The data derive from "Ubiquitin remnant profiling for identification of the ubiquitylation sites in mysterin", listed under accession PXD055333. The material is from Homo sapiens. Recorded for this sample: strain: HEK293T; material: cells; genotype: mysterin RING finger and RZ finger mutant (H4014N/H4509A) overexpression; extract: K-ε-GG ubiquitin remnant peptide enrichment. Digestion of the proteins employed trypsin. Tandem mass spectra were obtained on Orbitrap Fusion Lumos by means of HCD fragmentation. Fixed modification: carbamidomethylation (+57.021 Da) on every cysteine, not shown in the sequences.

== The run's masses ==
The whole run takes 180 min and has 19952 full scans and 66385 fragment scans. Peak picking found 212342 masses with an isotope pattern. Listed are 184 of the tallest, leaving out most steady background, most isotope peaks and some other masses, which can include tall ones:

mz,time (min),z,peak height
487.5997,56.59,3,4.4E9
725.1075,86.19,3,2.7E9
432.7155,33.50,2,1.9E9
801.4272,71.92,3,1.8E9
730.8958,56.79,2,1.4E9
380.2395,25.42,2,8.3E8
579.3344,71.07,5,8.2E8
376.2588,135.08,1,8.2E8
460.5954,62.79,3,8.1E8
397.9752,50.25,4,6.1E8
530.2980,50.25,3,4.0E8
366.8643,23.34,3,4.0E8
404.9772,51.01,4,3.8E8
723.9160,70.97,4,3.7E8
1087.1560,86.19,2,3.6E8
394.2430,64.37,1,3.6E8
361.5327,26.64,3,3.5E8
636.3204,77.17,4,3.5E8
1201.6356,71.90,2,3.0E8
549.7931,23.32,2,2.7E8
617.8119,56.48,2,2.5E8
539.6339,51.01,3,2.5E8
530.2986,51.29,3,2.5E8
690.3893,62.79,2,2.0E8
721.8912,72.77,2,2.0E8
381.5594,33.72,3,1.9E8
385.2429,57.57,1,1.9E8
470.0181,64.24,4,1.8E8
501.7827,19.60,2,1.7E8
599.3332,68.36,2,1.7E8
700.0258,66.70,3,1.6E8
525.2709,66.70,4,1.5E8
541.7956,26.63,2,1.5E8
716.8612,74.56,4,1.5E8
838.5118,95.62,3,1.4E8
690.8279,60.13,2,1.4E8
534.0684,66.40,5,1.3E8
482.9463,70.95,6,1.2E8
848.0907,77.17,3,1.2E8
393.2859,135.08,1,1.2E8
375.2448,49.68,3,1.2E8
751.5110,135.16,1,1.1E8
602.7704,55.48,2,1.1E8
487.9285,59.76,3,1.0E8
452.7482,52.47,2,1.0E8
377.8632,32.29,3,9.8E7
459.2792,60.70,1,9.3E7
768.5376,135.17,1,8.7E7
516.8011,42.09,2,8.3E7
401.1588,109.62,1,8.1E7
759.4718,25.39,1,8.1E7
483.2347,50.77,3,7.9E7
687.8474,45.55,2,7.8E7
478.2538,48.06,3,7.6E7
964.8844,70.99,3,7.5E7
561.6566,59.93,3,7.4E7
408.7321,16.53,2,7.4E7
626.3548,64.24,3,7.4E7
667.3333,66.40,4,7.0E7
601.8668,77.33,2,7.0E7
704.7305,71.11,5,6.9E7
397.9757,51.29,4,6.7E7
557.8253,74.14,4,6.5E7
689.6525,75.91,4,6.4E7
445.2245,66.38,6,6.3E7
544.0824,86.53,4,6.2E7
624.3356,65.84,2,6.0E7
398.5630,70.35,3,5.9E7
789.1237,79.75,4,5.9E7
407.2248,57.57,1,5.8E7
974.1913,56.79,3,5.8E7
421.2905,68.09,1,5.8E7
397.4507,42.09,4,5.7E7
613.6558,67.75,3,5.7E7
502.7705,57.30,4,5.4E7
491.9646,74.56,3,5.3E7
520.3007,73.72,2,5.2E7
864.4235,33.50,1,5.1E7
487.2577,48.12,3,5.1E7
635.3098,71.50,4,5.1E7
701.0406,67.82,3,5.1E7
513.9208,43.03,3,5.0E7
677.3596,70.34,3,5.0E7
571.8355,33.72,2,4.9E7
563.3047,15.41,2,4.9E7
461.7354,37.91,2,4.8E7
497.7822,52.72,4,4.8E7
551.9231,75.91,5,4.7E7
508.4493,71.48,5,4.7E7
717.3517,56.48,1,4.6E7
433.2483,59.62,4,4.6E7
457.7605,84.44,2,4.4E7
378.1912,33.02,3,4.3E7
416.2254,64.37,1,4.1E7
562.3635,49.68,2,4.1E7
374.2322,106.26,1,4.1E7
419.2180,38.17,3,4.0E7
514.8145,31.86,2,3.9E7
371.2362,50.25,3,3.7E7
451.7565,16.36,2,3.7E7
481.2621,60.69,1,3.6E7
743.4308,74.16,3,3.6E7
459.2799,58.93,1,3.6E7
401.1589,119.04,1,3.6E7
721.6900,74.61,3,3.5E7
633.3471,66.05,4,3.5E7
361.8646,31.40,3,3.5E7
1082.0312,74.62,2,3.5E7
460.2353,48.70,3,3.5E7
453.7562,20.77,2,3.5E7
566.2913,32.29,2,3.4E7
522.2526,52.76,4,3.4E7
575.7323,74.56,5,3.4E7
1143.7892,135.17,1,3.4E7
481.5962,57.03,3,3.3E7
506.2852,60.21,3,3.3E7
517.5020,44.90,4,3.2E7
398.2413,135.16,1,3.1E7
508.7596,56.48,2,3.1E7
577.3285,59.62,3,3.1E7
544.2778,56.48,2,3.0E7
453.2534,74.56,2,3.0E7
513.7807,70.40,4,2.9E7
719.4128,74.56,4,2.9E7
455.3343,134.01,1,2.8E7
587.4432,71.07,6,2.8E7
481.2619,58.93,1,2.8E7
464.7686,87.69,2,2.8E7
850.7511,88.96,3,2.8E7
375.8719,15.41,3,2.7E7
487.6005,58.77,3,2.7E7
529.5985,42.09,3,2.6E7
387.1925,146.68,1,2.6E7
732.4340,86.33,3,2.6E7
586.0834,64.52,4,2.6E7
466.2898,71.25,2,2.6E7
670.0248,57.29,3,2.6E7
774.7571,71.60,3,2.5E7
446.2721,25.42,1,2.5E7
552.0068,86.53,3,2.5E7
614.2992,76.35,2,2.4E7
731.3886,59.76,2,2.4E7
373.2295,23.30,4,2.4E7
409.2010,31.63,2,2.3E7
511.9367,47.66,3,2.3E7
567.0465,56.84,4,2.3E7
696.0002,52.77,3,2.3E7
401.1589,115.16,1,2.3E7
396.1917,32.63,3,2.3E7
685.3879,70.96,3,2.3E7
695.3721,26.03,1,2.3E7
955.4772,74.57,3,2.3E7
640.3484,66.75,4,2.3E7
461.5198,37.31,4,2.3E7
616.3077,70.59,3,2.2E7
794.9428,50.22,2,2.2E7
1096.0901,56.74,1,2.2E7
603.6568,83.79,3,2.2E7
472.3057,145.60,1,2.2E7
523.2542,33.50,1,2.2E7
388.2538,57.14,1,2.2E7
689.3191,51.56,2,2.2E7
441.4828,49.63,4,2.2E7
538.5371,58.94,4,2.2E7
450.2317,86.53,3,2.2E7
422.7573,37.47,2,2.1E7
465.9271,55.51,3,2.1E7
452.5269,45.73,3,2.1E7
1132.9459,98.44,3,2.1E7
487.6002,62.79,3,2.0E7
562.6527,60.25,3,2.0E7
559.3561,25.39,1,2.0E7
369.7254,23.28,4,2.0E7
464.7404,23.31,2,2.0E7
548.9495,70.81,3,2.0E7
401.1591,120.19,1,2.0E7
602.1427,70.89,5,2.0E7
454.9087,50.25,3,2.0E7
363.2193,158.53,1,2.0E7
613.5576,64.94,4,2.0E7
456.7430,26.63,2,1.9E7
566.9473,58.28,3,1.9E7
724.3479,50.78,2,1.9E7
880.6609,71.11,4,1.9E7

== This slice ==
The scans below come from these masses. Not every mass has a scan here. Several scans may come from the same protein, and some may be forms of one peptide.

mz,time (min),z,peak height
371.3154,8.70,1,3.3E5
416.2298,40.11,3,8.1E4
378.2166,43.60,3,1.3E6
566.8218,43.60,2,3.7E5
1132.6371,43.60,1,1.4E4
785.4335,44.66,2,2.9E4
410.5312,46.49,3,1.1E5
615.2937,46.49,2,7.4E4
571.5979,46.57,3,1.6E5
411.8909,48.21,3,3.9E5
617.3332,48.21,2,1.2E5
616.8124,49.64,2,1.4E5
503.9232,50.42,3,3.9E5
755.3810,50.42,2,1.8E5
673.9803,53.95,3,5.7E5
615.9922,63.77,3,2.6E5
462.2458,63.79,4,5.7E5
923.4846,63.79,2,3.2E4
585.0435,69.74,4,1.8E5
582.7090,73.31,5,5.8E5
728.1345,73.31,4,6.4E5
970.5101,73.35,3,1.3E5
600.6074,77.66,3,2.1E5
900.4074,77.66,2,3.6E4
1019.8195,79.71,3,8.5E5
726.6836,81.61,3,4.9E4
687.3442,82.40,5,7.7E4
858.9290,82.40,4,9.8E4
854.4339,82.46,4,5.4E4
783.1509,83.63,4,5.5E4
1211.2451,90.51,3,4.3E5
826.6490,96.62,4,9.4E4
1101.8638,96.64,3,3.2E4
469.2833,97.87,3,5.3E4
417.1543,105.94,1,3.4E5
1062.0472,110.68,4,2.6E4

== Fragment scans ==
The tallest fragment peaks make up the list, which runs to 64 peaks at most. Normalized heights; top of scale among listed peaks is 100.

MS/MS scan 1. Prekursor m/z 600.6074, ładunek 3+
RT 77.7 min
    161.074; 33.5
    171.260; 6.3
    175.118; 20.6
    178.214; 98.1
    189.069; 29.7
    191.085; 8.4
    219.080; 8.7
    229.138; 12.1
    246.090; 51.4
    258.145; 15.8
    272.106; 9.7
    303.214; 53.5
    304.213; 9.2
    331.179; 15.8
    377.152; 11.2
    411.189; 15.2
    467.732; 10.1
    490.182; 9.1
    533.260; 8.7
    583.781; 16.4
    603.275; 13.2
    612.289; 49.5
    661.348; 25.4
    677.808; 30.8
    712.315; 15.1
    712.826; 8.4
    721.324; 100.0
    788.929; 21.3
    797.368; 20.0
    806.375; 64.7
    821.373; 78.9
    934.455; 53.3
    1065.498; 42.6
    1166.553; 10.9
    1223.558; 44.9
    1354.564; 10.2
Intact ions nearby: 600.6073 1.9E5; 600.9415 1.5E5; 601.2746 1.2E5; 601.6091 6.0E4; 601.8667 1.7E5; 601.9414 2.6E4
Identified fragments:
- 175.118: y1
- 303.214: y2
- 661.348: y5
- 331.179: y5++
- 821.373: y6
- 411.189: y6++
- 934.455: y7
- 467.732: y7++
- 1065.498: y8
- 533.260: y8++
- 1166.553: y9
- 583.781: y9++
- 1223.558: y10
- 612.289: y10++
- 677.808: y11++
- 721.324: y12++
- 806.375: y14++
- 189.069: b2
- 246.090: b3
- 603.275: y10-H2O++
- 712.315: y12-H2O++
- 797.368: y14-H2O++
- 161.074: a2
- 191.085: internal SM-CO
- 219.080: internal SM
- 258.145: internal GLS
- 377.152: internal SMGT
Possible peptides: {"GMGLSMGTMICGWDKR": "99%"}

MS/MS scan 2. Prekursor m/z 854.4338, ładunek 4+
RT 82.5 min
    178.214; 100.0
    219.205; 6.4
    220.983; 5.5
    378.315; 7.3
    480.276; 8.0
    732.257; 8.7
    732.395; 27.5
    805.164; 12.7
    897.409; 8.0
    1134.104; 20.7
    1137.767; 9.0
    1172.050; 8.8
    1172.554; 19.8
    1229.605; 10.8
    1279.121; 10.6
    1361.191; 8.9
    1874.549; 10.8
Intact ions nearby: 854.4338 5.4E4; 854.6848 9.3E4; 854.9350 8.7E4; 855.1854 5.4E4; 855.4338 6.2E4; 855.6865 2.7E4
Identified fragments:
- 732.395: y6
- 480.276: y8++
- 1172.050: b20++
- 1172.554: b20++ 13C
Possible peptides: {"AQGHGAK[GG]GDNVYEFHLEFLDLVKPEPVYK": "45%", "AQGHGAKGDNVYEFHLEFLDLVK[GG]PEPVYK": "10%", "other": "45%"}
The doubt is over which residue is modified.

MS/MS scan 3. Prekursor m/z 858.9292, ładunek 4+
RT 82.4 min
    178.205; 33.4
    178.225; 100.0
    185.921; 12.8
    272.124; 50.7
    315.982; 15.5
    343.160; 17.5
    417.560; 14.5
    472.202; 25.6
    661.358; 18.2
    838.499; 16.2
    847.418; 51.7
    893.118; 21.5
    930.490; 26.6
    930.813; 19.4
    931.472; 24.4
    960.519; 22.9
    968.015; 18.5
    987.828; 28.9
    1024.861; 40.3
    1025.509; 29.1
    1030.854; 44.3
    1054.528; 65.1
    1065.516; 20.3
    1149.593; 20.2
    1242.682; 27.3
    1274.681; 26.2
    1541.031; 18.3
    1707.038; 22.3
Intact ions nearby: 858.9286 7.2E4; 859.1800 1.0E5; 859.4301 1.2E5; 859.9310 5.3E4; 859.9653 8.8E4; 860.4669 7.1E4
Identified fragments:
- 661.358: y5
- 847.418: y7
- 960.519: y8
- 968.015: y17++
- 930.490: y24+++
- 987.828: y26+++
- 1030.854: y27+++
- 1054.528: y28+++
- 272.124: b3
- 343.160: b4
- 472.202: b5
Possible peptides: {"GDVAEGDLIEHFSQFGTVEKAEIIADK[GG]QSGK": "85%", "other": "15%"}

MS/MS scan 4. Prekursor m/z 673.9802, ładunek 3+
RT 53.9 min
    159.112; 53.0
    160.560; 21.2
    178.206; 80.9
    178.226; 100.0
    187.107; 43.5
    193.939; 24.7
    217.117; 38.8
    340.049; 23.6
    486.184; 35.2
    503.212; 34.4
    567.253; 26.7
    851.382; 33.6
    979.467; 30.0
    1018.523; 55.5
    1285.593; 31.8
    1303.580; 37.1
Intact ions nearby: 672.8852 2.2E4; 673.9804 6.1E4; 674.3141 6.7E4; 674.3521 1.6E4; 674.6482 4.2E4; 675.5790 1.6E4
Identified fragments:
- 217.117: y2
- 187.107: b2
- 503.212: b5
- 486.184: b5-NH3
- 159.112: a2
Possible peptides: {"VSSDNVADLHEK[GG]YSGSTP": "60%", "other": "40%"}

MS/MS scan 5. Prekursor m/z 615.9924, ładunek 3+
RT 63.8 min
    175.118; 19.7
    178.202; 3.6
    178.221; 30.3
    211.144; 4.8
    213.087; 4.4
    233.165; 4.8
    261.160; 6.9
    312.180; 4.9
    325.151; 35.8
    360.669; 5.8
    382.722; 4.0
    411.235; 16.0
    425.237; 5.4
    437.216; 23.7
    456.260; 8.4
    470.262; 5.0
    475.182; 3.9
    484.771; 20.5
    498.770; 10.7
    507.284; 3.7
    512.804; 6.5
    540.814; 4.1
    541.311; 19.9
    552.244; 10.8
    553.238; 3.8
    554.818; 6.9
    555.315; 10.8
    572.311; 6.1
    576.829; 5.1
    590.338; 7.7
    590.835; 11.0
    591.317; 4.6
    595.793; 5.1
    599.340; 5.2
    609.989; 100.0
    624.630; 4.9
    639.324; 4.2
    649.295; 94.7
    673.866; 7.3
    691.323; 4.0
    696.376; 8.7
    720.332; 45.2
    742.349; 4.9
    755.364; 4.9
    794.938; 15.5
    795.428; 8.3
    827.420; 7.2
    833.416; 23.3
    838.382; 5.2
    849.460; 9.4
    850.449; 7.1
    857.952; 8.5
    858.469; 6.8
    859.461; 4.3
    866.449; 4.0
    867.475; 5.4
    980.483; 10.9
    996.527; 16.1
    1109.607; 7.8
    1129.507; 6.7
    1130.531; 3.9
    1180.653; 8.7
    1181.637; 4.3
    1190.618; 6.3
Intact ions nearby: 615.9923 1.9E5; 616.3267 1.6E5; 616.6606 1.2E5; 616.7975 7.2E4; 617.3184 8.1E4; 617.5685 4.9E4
Identified fragments:
- 175.118: y1
- 437.216: y3
- 552.244: y4
- 649.295: y5
- 325.151: y5++
- 720.332: y6
- 360.669: y6++
- 833.416: y7
- 980.483: y8
- 1190.618: y10
- 673.866: y11++
- 794.938: y12++
- 859.461: y13++
- 507.284: b7++
- 599.340: b9++
- 850.449: y13-H2O++
- 639.324: b4-NH3
- 849.460: b6-NH3
- 425.237: b6-NH3++
- 996.527: b7-NH3
- 498.770: b7-NH3++
- 1109.607: b8-NH3
- 554.818: b8-H2O++
- 555.315: b8-NH3++
- 1180.653: b9-NH3
- 590.338: b9-H2O++
- 590.835: b9-NH3++
- 696.376: b11-H2O++
- 827.420: b13-H2O++
- 609.989: parent-H2O+++
- 211.144: internal PL
- 213.087: internal PD
- 233.165: internal LF-CO
- 261.160: internal LF
- 475.182: internal PDFD
Possible peptides: {"QEK[GG]RPLFLAPDFDR": "99%"}

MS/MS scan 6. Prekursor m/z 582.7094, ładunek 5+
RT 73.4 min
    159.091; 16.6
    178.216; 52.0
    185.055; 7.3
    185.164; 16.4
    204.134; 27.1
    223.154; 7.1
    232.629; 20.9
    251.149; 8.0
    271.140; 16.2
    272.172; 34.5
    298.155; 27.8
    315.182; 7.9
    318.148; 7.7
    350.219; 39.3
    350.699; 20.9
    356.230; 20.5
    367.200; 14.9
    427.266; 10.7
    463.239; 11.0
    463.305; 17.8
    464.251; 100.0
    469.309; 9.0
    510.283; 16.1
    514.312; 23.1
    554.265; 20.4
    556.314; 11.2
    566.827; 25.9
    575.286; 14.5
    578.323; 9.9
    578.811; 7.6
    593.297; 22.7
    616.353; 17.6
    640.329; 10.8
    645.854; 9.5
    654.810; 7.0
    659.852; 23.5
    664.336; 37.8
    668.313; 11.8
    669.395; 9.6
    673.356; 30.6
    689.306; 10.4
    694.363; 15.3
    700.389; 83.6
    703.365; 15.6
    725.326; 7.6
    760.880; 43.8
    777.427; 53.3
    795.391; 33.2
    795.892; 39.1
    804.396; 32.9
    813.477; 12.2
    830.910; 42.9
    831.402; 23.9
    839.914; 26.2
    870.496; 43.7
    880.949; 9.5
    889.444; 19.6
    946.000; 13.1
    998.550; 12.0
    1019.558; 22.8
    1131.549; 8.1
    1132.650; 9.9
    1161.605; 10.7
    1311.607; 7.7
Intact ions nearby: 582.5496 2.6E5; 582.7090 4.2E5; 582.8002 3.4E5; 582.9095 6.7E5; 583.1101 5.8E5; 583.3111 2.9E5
Identified fragments:
- 204.134: y2
- 367.200: y3
- 464.251: y4
- 232.629: y4++
- 593.297: y5
- 664.336: y6
- 777.427: y7
- 1019.558: y8
- 510.283: y8++
- 1132.650: y9
- 566.827: y9++
- 616.353: y10++
- 350.219: b3
- 463.305: b4
- 578.323: b11++
- 659.852: b12++
- 703.365: b13++
- 760.880: b14++
- 804.396: b15++
- 839.914: b16++
- 889.444: b17++
- 946.000: b18++
- 575.286: y5-H2O
- 223.154: b4-H2O++
- 694.363: b13-H2O++
- 795.391: b15-H2O++
- 795.892: b15-NH3++
- 830.910: b16-H2O++
- 831.402: b16-NH3++
- 880.949: b17-NH3++
- 185.164: a2
- 318.148: internal PYG
- 356.230: internal LK[GG]
- 427.266: internal K[GG]LA
- 556.314: internal K[GG]LAE
Possible peptides: {"VIHLSNLPHSGYSDSAVLK[GG]LAEPYGK": "99%"}

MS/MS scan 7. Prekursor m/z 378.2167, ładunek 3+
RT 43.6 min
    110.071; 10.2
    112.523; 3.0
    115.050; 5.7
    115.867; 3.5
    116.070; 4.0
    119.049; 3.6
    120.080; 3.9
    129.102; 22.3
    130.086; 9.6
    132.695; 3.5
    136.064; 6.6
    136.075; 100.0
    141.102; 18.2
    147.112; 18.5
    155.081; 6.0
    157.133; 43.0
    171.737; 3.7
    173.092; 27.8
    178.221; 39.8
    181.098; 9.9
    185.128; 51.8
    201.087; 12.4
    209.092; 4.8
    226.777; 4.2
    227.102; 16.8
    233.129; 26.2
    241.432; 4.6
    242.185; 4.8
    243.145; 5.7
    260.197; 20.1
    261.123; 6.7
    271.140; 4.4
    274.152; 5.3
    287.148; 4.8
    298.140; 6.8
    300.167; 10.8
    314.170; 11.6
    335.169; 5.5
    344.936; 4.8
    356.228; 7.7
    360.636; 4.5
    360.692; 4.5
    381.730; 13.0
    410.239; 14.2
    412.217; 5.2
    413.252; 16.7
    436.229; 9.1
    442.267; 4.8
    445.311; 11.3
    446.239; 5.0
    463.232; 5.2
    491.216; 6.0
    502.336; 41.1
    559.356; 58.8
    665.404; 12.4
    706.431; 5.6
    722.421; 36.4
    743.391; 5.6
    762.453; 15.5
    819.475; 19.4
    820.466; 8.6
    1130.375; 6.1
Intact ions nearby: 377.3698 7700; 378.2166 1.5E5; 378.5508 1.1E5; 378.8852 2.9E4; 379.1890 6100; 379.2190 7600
Identified fragments:
- 147.112: y1
- 260.197: y2
- 502.336: y3
- 559.356: y4
- 722.421: y5
- 819.475: y6
- 410.239: y6++
- 185.128: b2
- 314.170: b3
- 129.102: y1-H2O
- 130.086: y1-NH3
- 242.185: y2-H2O
- 157.133: a2
- 173.092: internal AE-CO
- 201.087: internal AE
- 209.092: internal EP-H2O
- 227.102: internal EP
- 233.129: internal PY-CO
- 261.123: internal PY
- 298.140: internal AEP
- 300.167: internal GK[GG]
- 356.228: internal K[GG]I
- 413.252: internal GK[GG]I
- 463.232: internal YGK[GG]
- 136.075: imm(Y)
Possible peptides: {"LAEPYGK[GG]IK": "99%"}

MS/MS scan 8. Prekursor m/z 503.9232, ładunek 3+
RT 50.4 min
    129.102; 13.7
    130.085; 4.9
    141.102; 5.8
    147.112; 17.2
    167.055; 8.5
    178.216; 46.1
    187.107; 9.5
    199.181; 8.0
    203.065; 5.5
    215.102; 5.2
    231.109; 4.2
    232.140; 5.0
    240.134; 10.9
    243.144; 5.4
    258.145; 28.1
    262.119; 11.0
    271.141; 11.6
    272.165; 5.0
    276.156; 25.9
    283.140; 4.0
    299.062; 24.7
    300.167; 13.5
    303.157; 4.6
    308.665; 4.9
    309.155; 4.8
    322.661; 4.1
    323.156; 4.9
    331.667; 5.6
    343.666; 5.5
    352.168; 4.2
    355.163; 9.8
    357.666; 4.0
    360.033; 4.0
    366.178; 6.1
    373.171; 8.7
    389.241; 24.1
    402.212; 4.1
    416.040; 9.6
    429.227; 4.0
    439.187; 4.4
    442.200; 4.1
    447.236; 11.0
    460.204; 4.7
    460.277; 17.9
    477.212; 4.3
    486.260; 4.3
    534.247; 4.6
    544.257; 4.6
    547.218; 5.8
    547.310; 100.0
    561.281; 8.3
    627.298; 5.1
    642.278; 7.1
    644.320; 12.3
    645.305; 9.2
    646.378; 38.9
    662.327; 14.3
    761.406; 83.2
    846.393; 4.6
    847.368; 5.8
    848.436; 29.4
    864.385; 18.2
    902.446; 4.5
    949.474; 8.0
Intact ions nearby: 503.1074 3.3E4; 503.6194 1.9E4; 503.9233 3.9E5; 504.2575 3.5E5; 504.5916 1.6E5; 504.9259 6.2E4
Identified fragments:
- 147.112: y1
- 276.156: y2
- 389.241: y3
- 460.277: y4
- 547.310: y5
- 646.378: y6
- 761.406: y7
- 848.436: y8
- 300.167: b2
- 447.236: b3
- 561.281: b4
- 662.327: b5
- 331.667: b5++
- 864.385: b7
- 129.102: y1-H2O
- 130.085: y1-NH3
- 258.145: y2-H2O
- 283.140: b2-NH3
- 429.227: b3-H2O
- 544.257: b4-NH3
- 644.320: b5-H2O
- 645.305: b5-NH3
- 322.661: b5-H2O++
- 323.156: b5-NH3++
- 366.178: b6-H2O++
- 187.107: internal VS
- 203.065: internal SD
- 215.102: internal DV
- 262.119: internal FN
- 373.171: internal DVSA
Possible peptides: {"GK[GG]FNTSDVSAIEK": "99%"}

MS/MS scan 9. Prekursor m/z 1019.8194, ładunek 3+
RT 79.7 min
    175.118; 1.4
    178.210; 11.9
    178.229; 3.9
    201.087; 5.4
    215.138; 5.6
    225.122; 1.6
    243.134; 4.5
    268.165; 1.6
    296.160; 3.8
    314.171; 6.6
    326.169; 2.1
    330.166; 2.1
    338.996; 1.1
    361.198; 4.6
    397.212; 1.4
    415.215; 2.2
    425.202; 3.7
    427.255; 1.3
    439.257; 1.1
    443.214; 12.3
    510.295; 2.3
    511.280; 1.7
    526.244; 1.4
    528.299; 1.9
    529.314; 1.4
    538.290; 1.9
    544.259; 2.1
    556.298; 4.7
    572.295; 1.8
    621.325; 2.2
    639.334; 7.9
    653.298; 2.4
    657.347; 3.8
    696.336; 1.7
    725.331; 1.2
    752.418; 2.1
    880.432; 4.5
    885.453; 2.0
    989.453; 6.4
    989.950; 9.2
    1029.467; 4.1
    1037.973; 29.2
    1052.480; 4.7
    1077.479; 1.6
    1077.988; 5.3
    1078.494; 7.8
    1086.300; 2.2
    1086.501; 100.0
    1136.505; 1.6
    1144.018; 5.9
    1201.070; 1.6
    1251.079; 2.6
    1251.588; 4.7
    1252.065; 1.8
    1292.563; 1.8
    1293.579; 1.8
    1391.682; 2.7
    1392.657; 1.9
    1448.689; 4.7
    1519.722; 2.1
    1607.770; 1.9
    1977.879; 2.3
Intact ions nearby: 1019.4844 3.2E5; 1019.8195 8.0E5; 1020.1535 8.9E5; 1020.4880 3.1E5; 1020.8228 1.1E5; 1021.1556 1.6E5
Identified fragments:
- 175.118: y1
- 361.198: y2
- 243.134: b2
- 314.171: b3
- 443.214: b4
- 1052.480: b10
- 225.122: b2-H2O
- 296.160: b3-H2O
- 425.202: b4-H2O
- 1136.505: b11-NH3
- 215.138: a2
Possible peptides: {"ELAEAMAAQHTAESECEQLVKEVAAWR": "60%", "other": "40%"}

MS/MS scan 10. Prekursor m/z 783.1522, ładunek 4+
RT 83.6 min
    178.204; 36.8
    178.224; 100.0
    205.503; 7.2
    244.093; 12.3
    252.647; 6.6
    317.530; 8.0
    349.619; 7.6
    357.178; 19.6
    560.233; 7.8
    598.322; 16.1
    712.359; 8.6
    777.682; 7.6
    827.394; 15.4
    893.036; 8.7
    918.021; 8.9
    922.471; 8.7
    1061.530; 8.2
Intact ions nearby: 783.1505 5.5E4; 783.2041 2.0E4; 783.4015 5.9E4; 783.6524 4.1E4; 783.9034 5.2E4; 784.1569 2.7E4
Identified fragments:
- 712.359: y6
- 827.394: y7
- 244.093: b2
- 357.178: b3
- 598.322: b5
Possible peptides: {"NEILQGK[GG]LSQLEEHLSQLQDNPPQEK": "60%", "other": "40%"}

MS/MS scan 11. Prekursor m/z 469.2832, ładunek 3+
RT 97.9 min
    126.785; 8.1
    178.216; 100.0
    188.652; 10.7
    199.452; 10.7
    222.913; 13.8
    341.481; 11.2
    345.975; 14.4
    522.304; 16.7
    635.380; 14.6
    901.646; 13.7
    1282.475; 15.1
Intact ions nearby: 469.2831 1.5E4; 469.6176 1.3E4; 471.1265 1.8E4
Identified fragments:
- 522.304: y4
- 635.380: y5
Possible peptides: {"RMTIIGVILSFR": "60%", "other": "40%"}

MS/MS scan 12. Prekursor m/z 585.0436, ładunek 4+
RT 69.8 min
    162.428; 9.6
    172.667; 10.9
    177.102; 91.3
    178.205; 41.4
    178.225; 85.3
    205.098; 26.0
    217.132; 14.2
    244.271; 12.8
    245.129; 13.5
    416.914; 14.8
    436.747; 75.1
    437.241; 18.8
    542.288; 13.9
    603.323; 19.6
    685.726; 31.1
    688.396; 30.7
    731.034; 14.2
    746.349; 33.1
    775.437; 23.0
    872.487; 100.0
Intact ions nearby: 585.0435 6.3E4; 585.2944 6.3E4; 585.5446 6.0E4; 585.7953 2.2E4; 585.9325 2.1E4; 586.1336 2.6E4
Identified fragments:
- 688.396: y7
- 775.437: y8
- 872.487: y9
- 436.747: y9++
- 205.098: b2
- 177.102: a2
- 217.132: internal PF-CO
- 245.129: internal PF
- 746.349: internal PFSGK[GG]D
Possible peptides: {"GFGDPFSGK[GG]DPFVPSSAAKPSK": "60%", "other": "40%"}

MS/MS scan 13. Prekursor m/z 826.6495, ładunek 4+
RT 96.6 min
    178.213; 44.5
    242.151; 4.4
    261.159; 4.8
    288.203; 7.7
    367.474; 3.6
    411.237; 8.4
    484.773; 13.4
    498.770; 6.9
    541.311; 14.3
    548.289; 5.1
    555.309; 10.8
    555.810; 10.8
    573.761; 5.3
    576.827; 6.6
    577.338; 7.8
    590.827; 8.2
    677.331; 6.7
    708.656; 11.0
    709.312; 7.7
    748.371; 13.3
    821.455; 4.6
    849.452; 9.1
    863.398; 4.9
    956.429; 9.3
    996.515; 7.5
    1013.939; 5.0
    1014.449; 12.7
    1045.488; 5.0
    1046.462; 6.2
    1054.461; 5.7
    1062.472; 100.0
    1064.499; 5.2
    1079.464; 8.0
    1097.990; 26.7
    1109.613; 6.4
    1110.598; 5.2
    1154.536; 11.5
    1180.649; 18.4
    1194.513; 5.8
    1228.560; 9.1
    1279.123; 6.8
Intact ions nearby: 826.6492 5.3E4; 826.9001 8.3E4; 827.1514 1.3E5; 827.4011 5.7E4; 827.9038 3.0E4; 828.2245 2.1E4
Identified fragments:
- 288.203: y2
- 548.289: y4
- 677.331: y5
- 748.371: y6
- 863.398: y7
- 1079.464: y9
- 1194.513: y10
- 956.429: y15++
- 1013.939: y16++
- 1062.472: y17++
- 708.656: y17+++
- 1097.990: y18++
- 1154.536: y19++
- 849.452: b6
- 996.515: b7
- 498.770: b7++
- 1109.613: b8
- 555.309: b8++
- 1180.649: b9
- 590.827: b9++
- 261.159: internal LF
- 555.810: b8++ 13C
Possible peptides: {"[Gln->pyro-Glu]-QEK[GG]RPLFLAPDFDRWLDESDAEMELR": "99%"}

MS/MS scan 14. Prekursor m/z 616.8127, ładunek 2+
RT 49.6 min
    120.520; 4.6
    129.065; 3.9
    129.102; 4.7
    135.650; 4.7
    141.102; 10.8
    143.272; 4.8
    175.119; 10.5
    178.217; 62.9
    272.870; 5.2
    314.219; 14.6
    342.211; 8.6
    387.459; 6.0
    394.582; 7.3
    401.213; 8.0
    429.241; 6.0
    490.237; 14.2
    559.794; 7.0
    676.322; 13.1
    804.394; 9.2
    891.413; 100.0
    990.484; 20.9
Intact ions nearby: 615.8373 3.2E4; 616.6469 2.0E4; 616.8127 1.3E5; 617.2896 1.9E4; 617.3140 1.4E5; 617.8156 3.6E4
Identified fragments:
- 175.119: y1
- 490.237: y3
- 676.322: y4
- 804.394: y5
- 891.413: y6
- 990.484: y7
- 342.211: b2
- 429.241: b3
- 314.219: a2
Possible peptides: {"K[GG]VSQWWER": "99%"}

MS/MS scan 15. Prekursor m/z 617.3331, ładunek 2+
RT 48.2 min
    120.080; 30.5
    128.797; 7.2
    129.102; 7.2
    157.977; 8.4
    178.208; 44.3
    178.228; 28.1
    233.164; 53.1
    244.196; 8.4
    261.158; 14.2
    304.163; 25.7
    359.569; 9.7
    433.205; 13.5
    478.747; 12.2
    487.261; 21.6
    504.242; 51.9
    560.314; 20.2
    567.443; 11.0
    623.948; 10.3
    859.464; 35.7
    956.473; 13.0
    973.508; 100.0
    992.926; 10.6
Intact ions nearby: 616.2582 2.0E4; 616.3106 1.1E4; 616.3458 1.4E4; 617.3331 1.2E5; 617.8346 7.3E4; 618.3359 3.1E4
Identified fragments:
- 304.163: y2
- 433.205: y3
- 504.242: y4
- 859.464: y6
- 973.508: y7
- 487.261: y7++
- 261.158: b2
- 956.473: y7-NH3
- 478.747: y7-NH3++
- 233.164: a2
- 120.080: imm(F)
Possible peptides: {"FLNK[GG]LAEER": "99%"}

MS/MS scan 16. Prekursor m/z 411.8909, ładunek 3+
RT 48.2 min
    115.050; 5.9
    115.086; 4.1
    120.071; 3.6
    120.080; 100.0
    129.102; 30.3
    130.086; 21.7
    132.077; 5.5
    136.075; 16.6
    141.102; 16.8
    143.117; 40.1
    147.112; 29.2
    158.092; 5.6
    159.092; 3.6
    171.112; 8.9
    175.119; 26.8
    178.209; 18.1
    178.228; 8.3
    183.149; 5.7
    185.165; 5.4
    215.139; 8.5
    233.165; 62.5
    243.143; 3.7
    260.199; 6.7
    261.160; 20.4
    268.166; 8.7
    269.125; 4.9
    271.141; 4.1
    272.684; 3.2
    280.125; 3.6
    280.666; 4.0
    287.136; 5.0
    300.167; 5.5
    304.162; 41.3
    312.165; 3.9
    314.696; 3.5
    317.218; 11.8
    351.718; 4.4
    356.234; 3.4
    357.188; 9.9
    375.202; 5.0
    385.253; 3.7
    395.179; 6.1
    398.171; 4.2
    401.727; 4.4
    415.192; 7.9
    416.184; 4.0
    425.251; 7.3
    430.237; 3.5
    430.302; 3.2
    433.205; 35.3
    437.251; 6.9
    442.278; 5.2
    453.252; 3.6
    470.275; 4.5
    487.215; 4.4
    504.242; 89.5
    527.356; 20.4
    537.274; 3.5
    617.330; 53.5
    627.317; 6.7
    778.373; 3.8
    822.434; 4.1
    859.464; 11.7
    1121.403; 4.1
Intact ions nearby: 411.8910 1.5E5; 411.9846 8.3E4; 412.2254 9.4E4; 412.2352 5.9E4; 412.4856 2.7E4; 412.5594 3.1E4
Same neutral mass as scan 15, in a different charge state and at about the same time. The peaks in common include scan 15's b2, y2, y3, y4 and y6.
Identified fragments:
- 175.119: y1
- 304.162: y2
- 433.205: y3
- 504.242: y4
- 859.464: y6
- 430.237: y6++
- 261.160: b2
- 375.202: b3
- 158.092: y1-NH3
- 287.136: y2-NH3
- 415.192: y3-H2O
- 487.215: y4-NH3
- 357.188: b3-H2O
- 300.167: b4-H2O++
- 233.165: a2
- 617.330: parent++
- 470.275: internal LNK[GG]
- 120.080: imm(F)
Possible peptides: {"FLNK[GG]LAEER": "99%"}

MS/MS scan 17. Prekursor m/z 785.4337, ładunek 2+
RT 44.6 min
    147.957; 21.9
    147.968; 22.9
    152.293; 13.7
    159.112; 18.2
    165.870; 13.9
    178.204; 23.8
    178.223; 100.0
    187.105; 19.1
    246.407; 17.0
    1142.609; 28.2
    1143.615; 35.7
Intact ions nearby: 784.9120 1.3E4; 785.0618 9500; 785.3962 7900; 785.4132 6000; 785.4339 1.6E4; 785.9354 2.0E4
Identified fragments:
- 1142.609: y9
- 187.105: b2
- 159.112: a2
- 1143.615: y9 13C
Possible peptides: {"SVLQPSQQK[GG]LAEK": "50%", "SVLQPSQQKLAEK[GG]": "10%", "other": "40%"}
The doubt is over which residue is modified.

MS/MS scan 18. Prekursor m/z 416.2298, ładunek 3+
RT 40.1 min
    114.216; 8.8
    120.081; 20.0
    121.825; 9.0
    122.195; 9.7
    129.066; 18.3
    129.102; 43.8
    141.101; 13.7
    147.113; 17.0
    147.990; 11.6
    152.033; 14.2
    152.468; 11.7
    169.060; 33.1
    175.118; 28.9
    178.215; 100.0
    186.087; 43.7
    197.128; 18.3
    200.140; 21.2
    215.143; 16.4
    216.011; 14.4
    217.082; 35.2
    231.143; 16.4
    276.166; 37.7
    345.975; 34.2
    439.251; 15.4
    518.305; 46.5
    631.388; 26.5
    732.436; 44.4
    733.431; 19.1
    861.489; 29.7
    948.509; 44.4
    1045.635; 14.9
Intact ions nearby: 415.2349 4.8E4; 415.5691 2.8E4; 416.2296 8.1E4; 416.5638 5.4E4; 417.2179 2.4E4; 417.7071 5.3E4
Identified fragments:
- 175.118: y1
- 276.166: y2
- 518.305: y3
- 631.388: y4
- 732.436: y5
- 948.509: y7
- 186.087: b2
- 169.060: b2-NH3
- 217.082: internal SE
Possible peptides: {"GQISETLK[GG]TR": "99%"}

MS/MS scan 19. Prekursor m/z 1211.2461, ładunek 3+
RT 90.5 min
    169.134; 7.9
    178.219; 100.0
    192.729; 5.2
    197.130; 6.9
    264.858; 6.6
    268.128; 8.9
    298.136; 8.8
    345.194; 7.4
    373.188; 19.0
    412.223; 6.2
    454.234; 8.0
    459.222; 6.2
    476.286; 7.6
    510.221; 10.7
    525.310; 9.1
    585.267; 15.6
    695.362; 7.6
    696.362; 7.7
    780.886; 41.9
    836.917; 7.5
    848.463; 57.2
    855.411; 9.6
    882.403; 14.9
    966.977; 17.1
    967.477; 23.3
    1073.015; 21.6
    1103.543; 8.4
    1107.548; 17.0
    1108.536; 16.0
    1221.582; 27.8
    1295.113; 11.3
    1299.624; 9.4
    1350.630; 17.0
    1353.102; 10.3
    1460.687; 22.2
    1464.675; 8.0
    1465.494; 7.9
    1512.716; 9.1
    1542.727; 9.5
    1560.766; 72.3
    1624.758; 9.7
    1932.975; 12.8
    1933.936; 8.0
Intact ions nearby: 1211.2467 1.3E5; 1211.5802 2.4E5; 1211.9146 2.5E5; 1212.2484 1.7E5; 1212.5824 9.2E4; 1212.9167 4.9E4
Identified fragments:
- 476.286: y3
- 848.463: y6
- 1107.548: y9
- 1350.630: y12
- 1560.766: y14
- 780.886: y14++
- 966.977: y17++
- 1073.015: y19++
- 1108.536: y20++
- 1221.582: y22++
- 1295.113: y23++
- 268.128: b3-H2O
- 454.234: b5-H2O
- 696.362: b7-NH3
- 169.134: internal PV-CO
- 197.130: internal PV
- 373.188: internal PFQ
- 510.221: internal PEAPD
- 585.267: internal PDPFQ
- 967.477: y17++ 13C
Possible peptides: {"STPVSQLGSADFPEAPDPFQPLGADSGDPFQSKK[GG]": "50%", "STPVSQLGSADFPEAPDPFQPLGADSGDPFQSK[GG]K": "40%"}
The doubt is over which residue is modified.

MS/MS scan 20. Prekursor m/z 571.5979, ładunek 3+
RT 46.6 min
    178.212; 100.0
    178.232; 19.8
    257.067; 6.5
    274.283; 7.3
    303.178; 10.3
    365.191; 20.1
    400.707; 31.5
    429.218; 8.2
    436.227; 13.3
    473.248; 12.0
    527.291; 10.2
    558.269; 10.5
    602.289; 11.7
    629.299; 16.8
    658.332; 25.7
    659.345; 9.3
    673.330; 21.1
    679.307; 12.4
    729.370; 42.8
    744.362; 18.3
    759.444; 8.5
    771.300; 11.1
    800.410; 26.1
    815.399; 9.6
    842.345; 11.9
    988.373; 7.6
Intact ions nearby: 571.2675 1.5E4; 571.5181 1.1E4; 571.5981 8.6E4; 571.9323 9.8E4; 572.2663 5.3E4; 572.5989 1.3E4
Identified fragments: nothing assigned
Possible peptides: unassigned

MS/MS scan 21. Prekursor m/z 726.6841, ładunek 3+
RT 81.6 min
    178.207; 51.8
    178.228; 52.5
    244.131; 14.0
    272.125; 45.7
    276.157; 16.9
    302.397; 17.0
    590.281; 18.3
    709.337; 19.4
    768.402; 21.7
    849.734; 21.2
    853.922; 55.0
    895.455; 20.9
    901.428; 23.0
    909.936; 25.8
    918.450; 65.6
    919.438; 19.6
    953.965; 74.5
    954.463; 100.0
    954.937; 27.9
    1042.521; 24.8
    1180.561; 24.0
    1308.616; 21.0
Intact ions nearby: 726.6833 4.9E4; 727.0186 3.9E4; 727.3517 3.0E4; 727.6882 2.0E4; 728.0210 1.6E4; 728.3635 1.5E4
Identified fragments:
- 276.157: y2
- 895.455: y8
- 1042.521: y9
- 590.281: y10++
- 1308.616: y11
- 853.922: y15++
- 918.450: y16++
- 953.965: y17++
- 272.125: b3
- 909.936: y16-NH3++
- 244.131: a3
- 954.463: y17++ 13C
Possible peptides: {"GDVAEGDLIEHFSQFGTVEK": "90%"}

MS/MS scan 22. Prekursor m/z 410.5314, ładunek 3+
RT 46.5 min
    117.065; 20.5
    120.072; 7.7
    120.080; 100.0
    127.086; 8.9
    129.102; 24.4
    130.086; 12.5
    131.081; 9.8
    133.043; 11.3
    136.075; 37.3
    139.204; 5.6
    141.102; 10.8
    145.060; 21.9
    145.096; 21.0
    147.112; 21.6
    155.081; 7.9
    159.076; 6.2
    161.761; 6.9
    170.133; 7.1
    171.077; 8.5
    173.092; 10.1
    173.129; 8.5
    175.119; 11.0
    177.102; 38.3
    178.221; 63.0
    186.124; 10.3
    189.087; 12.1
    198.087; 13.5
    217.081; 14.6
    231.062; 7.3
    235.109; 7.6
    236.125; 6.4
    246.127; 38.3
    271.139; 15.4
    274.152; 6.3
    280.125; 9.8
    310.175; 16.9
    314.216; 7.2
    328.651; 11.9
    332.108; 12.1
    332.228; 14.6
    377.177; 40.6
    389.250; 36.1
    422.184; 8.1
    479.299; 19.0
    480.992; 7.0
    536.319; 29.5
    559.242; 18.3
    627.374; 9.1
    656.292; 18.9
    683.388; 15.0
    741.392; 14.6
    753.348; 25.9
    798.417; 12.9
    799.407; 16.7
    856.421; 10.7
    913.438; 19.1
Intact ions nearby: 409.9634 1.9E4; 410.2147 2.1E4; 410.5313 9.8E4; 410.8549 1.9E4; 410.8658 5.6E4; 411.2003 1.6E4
Identified fragments:
- 147.112: y1
- 389.250: y2
- 536.319: y3
- 683.388: y4
- 798.417: y5
- 913.438: y6
- 145.060: b2
- 129.102: y1-H2O
- 130.086: y1-NH3
- 198.087: b3-H2O
- 117.065: a2
- 332.108: internal TDD
- 120.080: imm(F)
Possible peptides: {"GSATDDFFK[GG]K": "99%"}
Probably co-isolated: GFCLPPHCSR [z=3] - y1 175.119, y3 422.184, y4 559.242, y5 656.292, y6 753.348

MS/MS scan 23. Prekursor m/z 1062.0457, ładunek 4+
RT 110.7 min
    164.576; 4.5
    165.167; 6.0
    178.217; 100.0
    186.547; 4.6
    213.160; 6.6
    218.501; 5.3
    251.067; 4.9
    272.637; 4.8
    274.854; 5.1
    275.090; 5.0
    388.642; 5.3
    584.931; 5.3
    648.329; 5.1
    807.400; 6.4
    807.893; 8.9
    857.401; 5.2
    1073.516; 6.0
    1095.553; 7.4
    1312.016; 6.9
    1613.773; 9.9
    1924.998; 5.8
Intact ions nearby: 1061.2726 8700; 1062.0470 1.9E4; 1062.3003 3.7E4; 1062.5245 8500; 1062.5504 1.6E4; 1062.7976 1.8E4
Identified fragments:
- 1073.516: y8
- 807.400: y13++
- 1095.553: y18++
- 213.160: b2
Possible peptides: {"LVVTNLDKLHTALSELCFSINYVPNMVVWEHTFTPR as its M+1 isotope": "30%", "LVVTN[Deamidated]LDKLHTALSELCFSINYVPNMVVWEHTFTPR": "15%", "LVVTNLDKLHTALSELCFSIN[Deamidated]YVPNMVVWEHTFTPR": "10%", "other": "45%"}
Either deamidation, or the instrument picked a heavier isotope.

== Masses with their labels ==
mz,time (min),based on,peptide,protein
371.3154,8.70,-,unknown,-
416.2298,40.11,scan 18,GQISETLK[GG]TR,HK1
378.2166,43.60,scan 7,LAEPYGK[GG]IK,MATR3
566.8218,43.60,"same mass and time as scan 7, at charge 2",LAEPYGK[GG]IK,MATR3
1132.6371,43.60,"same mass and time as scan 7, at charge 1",LAEPYGK[GG]IK,MATR3
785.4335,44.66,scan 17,SVLQPSQQK[GG]LAEK (only a guess),"NCKAP1, if the peptide is right"
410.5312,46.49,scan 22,GSATDDFFK[GG]K,EPS15L1
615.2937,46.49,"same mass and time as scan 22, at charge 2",GSATDDFFK[GG]K,EPS15L1
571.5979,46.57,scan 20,unknown,-
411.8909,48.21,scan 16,FLNK[GG]LAEER,MATR3
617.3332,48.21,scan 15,FLNK[GG]LAEER,MATR3
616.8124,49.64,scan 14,K[GG]VSQWWER,HACD3
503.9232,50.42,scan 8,GK[GG]FNTSDVSAIEK,HK1
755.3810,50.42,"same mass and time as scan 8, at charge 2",GK[GG]FNTSDVSAIEK,HK1
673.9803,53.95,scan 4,VSSDNVADLHEK[GG]YSGSTP (uncertain),"PSMB5, if the peptide is right"
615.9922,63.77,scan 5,QEK[GG]RPLFLAPDFDR,HACD3
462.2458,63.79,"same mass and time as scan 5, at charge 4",QEK[GG]RPLFLAPDFDR,HACD3
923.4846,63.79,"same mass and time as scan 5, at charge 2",QEK[GG]RPLFLAPDFDR,HACD3
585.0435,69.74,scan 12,GFGDPFSGK[GG]DPFVPSSAAKPSK (uncertain),"EPS15L1, if the peptide is right"
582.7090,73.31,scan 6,VIHLSNLPHSGYSDSAVLK[GG]LAEPYGK,MATR3
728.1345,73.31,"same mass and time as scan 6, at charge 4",VIHLSNLPHSGYSDSAVLK[GG]LAEPYGK,MATR3
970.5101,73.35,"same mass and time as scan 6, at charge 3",VIHLSNLPHSGYSDSAVLK[GG]LAEPYGK,MATR3
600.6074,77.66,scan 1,GMGLSMGTMICGWDKR,PSMB5
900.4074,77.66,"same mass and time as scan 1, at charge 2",GMGLSMGTMICGWDKR,PSMB5
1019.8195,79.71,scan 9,ELAEAMAAQHTAESECEQLVKEVAAWR (uncertain),"NUMA1, if the peptide is right"
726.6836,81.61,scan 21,GDVAEGDLIEHFSQFGTVEK,HNRNPA0
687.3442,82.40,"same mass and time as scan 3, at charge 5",GDVAEGDLIEHFSQFGTVEKAEIIADK[GG]QSGK,HNRNPA0
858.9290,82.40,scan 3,GDVAEGDLIEHFSQFGTVEKAEIIADK[GG]QSGK,HNRNPA0
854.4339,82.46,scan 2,AQGHGAK[GG]GDNVYEFHLEFLDLVKPEPVYK (only a guess),"HACD3, if the peptide is right"
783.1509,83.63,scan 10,NEILQGK[GG]LSQLEEHLSQLQDNPPQEK (uncertain),"NUMA1, if the peptide is right"
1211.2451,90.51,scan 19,STPVSQLGSADFPEAPDPFQPLGADSGDPFQSKK[GG] (site uncertain),EPS15L1
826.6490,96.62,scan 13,[Gln->pyro-Glu]-QEK[GG]RPLFLAPDFDRWLDESDAEMELR,HACD3
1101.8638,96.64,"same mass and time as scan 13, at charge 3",[Gln->pyro-Glu]-QEK[GG]RPLFLAPDFDRWLDESDAEMELR,HACD3
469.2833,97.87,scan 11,RMTIIGVILSFR (uncertain),"NCKAP1 (or a close relative), if the peptide is right"
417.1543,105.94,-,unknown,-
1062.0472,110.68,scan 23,LVVTNLDKLHTALSELCFSINYVPNMVVWEHTFTPR as its M+1 isotope (only a guess),"NCKAP1, if the peptide is right"

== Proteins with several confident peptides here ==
- Scans 3 and 21: 2 peptides of Heterogeneous nuclear ribonucleoprotein A0 (HNRNPA0, Q13151). These scans cover residues 107-137 of its 305 residues.
- Scans 5, 13 and 14: 3 peptides of Very-long-chain (3R)-3-hydroxyacyl-CoA dehydratase 3 (HACD3, Q9P035). These scans cover residues 85-92 and 96-121 of its 362 residues. Scan 2 may belong here too.
- Scans 6, 7, 15 and 16: 3 peptides of Matrin-3 (MATR3, P43243). These scans cover residues 497-524 and 833-841 of its 847 residues.
- Scans 8 and 18: 2 peptides of Hexokinase-1 (HK1, P19367). These scans cover residues 332-344 and 770-779 of its 917 residues.
- Scans 19 and 22: 2 peptides of Epidermal growth factor receptor substrate 15-like 1 (EPS15L1, Q9UBC2). These scans cover residues 671-680 and 796-829 of its 864 residues. Scan 12 may belong here too.